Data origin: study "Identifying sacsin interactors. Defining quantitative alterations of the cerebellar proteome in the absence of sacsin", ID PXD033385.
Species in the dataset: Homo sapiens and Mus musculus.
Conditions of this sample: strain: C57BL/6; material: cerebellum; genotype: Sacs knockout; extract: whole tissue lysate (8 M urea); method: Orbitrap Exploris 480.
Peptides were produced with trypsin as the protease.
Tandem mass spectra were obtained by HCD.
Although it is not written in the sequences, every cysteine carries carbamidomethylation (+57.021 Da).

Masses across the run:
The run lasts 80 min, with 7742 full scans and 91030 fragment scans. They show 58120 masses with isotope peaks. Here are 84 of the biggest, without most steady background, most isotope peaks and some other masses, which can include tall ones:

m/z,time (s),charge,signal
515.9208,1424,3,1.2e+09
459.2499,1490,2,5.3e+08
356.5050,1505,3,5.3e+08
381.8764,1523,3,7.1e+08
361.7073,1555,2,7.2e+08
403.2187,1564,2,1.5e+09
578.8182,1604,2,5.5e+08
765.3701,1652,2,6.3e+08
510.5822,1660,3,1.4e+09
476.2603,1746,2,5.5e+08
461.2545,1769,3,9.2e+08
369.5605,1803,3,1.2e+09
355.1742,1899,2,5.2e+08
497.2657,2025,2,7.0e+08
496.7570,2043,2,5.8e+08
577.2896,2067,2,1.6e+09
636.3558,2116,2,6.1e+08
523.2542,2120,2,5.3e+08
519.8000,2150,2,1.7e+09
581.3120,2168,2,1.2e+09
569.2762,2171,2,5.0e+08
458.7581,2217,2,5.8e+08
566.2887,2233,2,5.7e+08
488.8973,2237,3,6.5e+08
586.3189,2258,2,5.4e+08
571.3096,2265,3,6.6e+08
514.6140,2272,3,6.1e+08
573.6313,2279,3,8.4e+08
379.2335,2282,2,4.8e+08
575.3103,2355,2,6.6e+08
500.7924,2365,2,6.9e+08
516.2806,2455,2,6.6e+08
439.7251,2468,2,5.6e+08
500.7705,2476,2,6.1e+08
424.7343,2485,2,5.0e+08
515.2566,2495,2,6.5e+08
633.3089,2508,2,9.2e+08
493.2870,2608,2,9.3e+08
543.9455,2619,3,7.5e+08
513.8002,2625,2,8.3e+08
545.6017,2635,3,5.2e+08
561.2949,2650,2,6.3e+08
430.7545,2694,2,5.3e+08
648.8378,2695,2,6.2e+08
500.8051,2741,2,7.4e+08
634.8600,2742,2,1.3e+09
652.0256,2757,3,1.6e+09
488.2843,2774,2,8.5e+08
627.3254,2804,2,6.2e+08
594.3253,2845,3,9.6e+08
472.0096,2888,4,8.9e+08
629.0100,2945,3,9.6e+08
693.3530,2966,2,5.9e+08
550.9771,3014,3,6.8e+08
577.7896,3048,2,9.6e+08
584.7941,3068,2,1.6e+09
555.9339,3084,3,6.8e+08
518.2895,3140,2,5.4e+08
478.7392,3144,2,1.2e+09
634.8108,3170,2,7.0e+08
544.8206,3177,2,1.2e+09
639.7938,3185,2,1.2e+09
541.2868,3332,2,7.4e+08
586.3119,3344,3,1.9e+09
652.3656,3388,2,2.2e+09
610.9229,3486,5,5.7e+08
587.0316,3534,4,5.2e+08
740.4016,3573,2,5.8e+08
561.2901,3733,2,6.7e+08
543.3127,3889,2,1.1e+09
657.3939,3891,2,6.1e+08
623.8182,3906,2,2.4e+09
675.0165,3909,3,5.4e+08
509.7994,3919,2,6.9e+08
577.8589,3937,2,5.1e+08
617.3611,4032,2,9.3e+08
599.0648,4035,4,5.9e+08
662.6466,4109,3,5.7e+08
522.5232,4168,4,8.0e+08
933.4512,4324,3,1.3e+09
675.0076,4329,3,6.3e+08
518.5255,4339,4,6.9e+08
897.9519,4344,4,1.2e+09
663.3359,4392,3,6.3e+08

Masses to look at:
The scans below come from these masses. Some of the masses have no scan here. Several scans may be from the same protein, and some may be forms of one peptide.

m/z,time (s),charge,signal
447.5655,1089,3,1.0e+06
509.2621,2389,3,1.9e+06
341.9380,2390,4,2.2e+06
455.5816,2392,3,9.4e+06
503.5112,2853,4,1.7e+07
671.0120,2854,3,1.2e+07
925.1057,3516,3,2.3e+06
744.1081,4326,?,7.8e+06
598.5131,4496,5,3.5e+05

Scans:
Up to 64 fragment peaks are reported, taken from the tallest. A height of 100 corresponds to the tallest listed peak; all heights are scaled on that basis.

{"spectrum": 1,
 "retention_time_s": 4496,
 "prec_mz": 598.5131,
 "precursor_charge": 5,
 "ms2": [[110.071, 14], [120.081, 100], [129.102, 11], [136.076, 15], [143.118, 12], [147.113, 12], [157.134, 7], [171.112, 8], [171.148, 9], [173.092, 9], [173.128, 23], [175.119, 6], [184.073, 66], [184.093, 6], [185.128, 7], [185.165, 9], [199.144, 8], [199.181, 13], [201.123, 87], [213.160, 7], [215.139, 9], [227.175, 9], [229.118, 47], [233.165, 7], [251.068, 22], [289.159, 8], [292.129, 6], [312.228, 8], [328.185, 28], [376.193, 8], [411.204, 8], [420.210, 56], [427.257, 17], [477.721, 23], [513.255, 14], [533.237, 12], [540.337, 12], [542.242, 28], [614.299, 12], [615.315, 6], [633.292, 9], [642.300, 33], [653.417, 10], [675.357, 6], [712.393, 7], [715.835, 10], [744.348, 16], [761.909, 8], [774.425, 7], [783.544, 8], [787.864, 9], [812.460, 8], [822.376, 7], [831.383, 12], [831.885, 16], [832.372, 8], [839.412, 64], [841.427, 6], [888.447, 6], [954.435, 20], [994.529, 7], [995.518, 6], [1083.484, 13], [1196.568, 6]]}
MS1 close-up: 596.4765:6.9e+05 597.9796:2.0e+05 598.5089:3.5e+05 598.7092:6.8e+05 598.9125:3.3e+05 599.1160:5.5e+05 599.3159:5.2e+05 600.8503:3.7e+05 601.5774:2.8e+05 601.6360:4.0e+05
Putative IDs: {"DLVVLLFETALLSSGFSLEDPQTHSNR": "firm"}
Protein: Heat shock protein HSP 90-beta (Hsp90ab1, P11499)
Annotation:
175.119  y1
289.159  y2
376.193  y3
513.255  y4
614.299  y5
839.412  y7
420.210  y7(2+)
954.435  y8
477.721  y8(2+)
1083.484  y9
542.242  y9(2+)
1196.568  y10
642.300  y11(2+)
715.835  y12(2+)
744.348  y13(2+)
787.864  y14(2+)
831.383  y15(2+)
229.118  b2
328.185  b3
427.257  b4
540.337  b5
653.417  b6
822.376  y7-NH3
411.204  y7-H2O(2+)
533.237  y9-H2O(2+)
633.292  y11-H2O(2+)
201.123  a2
157.134  int AL-CO
171.148  int VV-CO
173.092  int TA
185.128  int AL
185.165  int LV-CO
199.144  int VV
199.181  int LL-CO
213.160  int LV
227.175  int LL
292.129  int SGF
312.228  int LVV
110.071  immonium H
120.081  immonium F
831.885  y15(2+) iso1

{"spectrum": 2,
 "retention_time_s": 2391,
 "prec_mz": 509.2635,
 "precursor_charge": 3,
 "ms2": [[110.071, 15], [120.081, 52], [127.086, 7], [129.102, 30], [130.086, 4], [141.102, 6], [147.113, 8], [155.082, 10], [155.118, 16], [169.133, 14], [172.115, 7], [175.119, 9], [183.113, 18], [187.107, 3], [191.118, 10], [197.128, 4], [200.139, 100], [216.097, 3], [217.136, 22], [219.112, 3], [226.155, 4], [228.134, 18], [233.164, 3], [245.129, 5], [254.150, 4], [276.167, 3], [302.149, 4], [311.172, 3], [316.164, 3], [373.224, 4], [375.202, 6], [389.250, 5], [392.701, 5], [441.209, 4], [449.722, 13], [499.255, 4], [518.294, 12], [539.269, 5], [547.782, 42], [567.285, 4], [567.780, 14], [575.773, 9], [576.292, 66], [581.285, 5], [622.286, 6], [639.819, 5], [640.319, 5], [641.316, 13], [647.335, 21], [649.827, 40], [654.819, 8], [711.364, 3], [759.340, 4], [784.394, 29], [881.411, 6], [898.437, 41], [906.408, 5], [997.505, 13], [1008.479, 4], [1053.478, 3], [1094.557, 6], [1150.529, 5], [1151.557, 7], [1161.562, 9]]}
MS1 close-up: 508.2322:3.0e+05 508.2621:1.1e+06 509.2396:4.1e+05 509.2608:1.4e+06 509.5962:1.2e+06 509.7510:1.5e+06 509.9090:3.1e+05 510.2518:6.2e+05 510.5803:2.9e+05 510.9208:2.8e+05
Putative IDs: {"NLFGPVNHEELTR": "firm"}
Protein: Cyclin-dependent kinase inhibitor 1B (Cdkn1b, P46414)
Annotation:
175.119  y1
276.167  y2
389.250  y3
518.294  y4
647.335  y5
784.394  y6
392.701  y6(2+)
898.437  y7
449.722  y7(2+)
997.505  y8
499.255  y8(2+)
1094.557  y9
547.782  y9(2+)
576.292  y10(2+)
649.827  y11(2+)
228.134  b2
375.202  b3
1008.479  b9
881.411  y7-NH3
441.209  y7-NH3(2+)
539.269  y9-NH3(2+)
567.285  y10-H2O(2+)
567.780  y10-NH3(2+)
641.316  y11-NH3(2+)
200.139  a2
127.086  int GP-CO
155.082  int GP
169.133  int PV-CO
197.128  int PV
254.150  int GPV
302.149  int FGP
311.172  int PVN
110.071  immonium H
120.081  immonium F
Apparently also in the isolation window: MIKPFFHSLCDK, charge 3, m/z 508.25; its peaks: y1 147.113, b3 373.224, y5 622.286, y6 759.340, y7 906.408, y8 1053.478, y9 1150.529

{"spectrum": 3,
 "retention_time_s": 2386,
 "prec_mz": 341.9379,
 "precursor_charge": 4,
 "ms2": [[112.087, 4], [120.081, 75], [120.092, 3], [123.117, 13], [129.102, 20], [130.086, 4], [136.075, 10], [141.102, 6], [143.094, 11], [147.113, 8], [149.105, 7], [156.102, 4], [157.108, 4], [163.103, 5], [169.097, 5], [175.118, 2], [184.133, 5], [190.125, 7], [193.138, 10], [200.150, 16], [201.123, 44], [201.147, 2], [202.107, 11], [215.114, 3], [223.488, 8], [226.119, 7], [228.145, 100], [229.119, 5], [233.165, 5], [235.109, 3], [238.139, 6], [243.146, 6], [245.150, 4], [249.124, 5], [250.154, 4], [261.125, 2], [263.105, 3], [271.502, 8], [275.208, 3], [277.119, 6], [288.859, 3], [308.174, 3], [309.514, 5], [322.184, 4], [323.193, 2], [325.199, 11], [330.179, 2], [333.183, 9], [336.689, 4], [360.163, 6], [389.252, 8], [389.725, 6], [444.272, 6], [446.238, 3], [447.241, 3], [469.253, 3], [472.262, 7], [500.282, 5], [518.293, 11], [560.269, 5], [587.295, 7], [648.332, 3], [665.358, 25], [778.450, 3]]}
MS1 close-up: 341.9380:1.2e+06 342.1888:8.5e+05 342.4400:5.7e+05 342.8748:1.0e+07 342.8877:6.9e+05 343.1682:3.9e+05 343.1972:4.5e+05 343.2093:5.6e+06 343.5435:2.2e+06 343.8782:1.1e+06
Putative IDs: {"RAPFDLFENKK": "firm"}
Protein: Heat shock protein HSP 90-beta (Hsp90ab1, P11499) (or a close relative)
Annotation:
147.113  y1
275.208  y2
389.252  y3
518.293  y4
665.358  y5
333.183  y5(2+)
778.450  y6
389.725  y6(2+)
447.241  y7(2+)
228.145  b2
325.199  b3
163.103  b3(2+)
472.262  b4
587.295  b5
129.102  y1-H2O
130.086  y1-NH3
500.282  y4-H2O
648.332  y5-NH3
308.174  b3-NH3
200.150  a2
444.272  a4
141.102  int AP-CO
169.097  int AP
201.123  int DL-CO
229.119  int DL
243.146  int NK
249.124  int FE-CO
277.119  int FE
112.087  immonium R-NH3
120.081  immonium F

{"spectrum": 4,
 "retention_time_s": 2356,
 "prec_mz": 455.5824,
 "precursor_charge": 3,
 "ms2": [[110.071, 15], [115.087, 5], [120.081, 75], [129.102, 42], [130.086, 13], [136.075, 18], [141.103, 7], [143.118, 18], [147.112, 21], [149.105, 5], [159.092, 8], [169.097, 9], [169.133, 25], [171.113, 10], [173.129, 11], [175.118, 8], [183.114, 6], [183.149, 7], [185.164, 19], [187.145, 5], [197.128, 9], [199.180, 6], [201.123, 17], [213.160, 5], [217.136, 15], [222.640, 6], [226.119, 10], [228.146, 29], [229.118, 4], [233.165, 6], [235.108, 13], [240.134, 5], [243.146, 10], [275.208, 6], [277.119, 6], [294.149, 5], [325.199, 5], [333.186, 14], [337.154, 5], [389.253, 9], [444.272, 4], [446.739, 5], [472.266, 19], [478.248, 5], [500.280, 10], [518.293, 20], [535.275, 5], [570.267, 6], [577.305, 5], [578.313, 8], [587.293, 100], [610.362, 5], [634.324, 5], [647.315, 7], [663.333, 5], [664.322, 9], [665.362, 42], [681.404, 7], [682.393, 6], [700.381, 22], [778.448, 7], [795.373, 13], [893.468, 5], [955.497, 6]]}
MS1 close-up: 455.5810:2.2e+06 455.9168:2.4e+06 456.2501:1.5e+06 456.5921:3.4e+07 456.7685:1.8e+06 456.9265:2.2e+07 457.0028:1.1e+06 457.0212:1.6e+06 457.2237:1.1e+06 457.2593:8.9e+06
The same neutral mass as scan 3, at another charge and at about the same time. Recurring here: scan 3's b5, y1, y2, y3, y4, y5, y5(2+) and y6.
Putative IDs: {"RAPFDLFENKK": "firm"}
Protein: Heat shock protein HSP 90-beta (Hsp90ab1, P11499) (or a close relative)
Annotation:
147.112  y1
275.208  y2
389.253  y3
518.293  y4
665.362  y5
333.186  y5(2+)
778.448  y6
893.468  y7
228.146  b2
325.199  b3
472.266  b4
587.293  b5
294.149  b5(2+)
700.381  b6
129.102  y1-H2O
130.086  y1-NH3
500.280  y4-H2O
570.267  b5-NH3
444.272  a4
141.103  int AP-CO
169.097  int AP
201.123  int DL-CO
229.118  int DL
243.146  int NK
277.119  int FE
120.081  immonium F

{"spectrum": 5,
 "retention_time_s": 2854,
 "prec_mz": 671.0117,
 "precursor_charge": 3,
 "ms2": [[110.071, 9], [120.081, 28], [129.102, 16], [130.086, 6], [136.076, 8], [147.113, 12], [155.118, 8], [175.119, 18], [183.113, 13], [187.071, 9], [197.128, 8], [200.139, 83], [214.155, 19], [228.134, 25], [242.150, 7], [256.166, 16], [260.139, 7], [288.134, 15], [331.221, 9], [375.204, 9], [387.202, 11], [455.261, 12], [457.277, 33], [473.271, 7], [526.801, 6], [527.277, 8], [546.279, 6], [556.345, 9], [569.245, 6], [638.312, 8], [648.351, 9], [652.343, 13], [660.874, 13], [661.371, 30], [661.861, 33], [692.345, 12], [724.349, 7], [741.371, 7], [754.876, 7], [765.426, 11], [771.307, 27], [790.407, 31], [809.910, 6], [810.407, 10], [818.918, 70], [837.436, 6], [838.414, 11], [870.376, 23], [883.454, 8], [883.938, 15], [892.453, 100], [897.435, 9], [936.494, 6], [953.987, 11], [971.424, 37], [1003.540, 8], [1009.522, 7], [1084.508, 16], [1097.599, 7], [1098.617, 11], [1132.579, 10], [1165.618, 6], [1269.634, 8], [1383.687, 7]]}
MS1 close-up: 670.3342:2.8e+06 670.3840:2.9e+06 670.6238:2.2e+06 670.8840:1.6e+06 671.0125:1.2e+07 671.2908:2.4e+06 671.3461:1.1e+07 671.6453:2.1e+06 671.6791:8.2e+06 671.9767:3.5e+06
Relative to scan 2, this peptide measures about 485.24 Da heavier. The peaks in common include scan 2's b2 and b3. Moved by the same mass, divided by the ion's charge: that scan's y4 to 1003.540 (y8 here), y5 to 1132.579 (y9 here), y6 to 1269.634 (y10 here), y7 to 1383.687 (y11 here), y7(2+) to 692.345 (y11(2+) here).
Putative IDs: {"NLFGPVNHEELTRDLEK": "firm"}
Protein: Cyclin-dependent kinase inhibitor 1B (Cdkn1b, P46414)
Annotation:
147.113  y1
1003.540  y8
1132.579  y9
1269.634  y10
1383.687  y11
692.345  y11(2+)
790.407  y13(2+)
818.918  y14(2+)
546.279  y14(3+)
892.453  y15(2+)
228.134  b2
375.204  b3
129.102  y1-H2O
130.086  y1-NH3
809.910  y14-H2O(2+)
810.407  y14-NH3(2+)
883.454  y15-H2O(2+)
883.938  y15-NH3(2+)
200.139  a2
197.128  int PV
110.071  immonium H
120.081  immonium F
Apparently also in the isolation window: VGVLTVSDSCFR, charge 2, m/z 670.34; its peaks: y1 175.119, b3 256.166, y6 771.307, y7 870.376, y8 971.424, y9 1084.508

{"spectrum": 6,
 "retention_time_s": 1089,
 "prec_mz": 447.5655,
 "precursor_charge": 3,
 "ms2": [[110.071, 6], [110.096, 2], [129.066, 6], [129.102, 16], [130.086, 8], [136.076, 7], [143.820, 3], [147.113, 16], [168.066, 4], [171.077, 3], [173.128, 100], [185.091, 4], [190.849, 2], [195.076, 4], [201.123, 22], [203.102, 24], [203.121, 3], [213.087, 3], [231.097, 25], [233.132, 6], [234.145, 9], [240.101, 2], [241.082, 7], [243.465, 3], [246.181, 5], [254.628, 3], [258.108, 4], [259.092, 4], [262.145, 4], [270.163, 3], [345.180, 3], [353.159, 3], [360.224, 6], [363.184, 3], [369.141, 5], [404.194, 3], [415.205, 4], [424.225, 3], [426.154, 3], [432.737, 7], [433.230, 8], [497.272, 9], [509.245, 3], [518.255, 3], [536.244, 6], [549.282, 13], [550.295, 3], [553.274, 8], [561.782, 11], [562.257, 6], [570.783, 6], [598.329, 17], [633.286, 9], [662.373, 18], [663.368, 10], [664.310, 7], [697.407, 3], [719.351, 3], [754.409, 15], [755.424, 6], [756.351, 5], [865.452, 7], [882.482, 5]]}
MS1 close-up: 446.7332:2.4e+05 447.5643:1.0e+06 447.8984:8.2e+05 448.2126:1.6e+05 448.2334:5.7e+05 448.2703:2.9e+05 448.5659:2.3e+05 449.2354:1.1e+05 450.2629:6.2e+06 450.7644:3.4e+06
Putative IDs: {"SLEEQGVTHNVK": "firm"}
Protein: NEDD8 ultimate buster 1 (Nub1, P54729)
Annotation:
147.113  y1
246.181  y2
360.224  y3
598.329  y5
882.482  y8
570.783  y10(2+)
201.123  b2
129.102  y1-H2O
130.086  y1-NH3
865.452  y8-NH3
432.737  y8-H2O(2+)
433.230  y8-NH3(2+)
561.782  y10-H2O(2+)
173.128  a2
231.097  int EE-CO
241.082  int EE-H2O
258.108  int EQ
259.092  int EE
353.159  int THN
110.071  immonium H

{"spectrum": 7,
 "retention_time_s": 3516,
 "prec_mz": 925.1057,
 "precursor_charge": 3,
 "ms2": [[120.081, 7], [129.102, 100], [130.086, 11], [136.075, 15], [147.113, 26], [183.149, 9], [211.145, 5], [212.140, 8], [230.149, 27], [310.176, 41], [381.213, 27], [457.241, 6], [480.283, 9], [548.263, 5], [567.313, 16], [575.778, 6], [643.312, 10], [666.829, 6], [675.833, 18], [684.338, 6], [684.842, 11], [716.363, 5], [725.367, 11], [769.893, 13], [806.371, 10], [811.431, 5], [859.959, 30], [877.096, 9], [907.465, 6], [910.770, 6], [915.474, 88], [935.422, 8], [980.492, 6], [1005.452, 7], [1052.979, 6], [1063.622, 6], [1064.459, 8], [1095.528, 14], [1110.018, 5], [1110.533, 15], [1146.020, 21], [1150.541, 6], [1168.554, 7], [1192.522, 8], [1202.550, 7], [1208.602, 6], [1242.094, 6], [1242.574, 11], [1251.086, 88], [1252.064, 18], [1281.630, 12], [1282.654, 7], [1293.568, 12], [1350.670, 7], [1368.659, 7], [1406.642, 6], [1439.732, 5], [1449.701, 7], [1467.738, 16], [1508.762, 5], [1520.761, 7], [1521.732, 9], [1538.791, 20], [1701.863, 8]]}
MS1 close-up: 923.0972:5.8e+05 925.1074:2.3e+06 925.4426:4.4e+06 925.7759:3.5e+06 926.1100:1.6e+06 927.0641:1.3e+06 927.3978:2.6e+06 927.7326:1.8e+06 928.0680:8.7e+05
Putative IDs: {"(+43.01)-TKPIWTRNPDDITQEEYGEFYK": "fair"}
Protein: Heat shock protein HSP 90-beta (Hsp90ab1, P11499), if the peptide is right
Annotation:
147.113  y1
310.176  y2
457.241  y3
643.312  y5
806.371  y6
935.422  y7
1064.459  y8
1192.522  y9
1293.568  y10
1406.642  y11
1052.979  y17(2+)
1146.020  y18(2+)
1202.550  y19(2+)
1251.086  y20(2+)
877.096  y21(3+)
684.338  b11(2+)
129.102  y1-H2O
130.086  y1-NH3
1242.094  y20-H2O(2+)
1242.574  y20-NH3(2+)
1350.670  b11-NH3
675.833  b11-NH3(2+)
1150.541  b19-NH3(2+)
120.081  immonium F
136.075  immonium Y

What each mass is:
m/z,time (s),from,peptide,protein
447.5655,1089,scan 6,SLEEQGVTHNVK,Nub1
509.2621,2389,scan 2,NLFGPVNHEELTR,Cdkn1b
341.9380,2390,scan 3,RAPFDLFENKK,Hsp90ab1 (or a close relative)
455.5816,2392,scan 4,RAPFDLFENKK,Hsp90ab1 (or a close relative)
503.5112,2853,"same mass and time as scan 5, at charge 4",NLFGPVNHEELTRDLEK,Cdkn1b
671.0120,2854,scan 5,NLFGPVNHEELTRDLEK,Cdkn1b
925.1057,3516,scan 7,(+43.01)-TKPIWTRNPDDITQEEYGEFYK (uncertain),"Hsp90ab1, if the peptide is right"
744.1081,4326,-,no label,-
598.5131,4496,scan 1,DLVVLLFETALLSSGFSLEDPQTHSNR,Hsp90ab1

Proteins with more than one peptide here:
- Scans 1, 3 and 4: 2 peptides of Heat shock protein HSP 90-beta (Hsp90ab1, P11499). These scans cover residues 338-348 and 653-679 of its 724 residues. 1 of the peptides could also come from a close relative. Scan 7 may belong here too.
- Scans 2 and 5: 2 peptides of Cyclin-dependent kinase inhibitor 1B (Cdkn1b, P46414). These scans cover residues 31-47 of its 197 residues.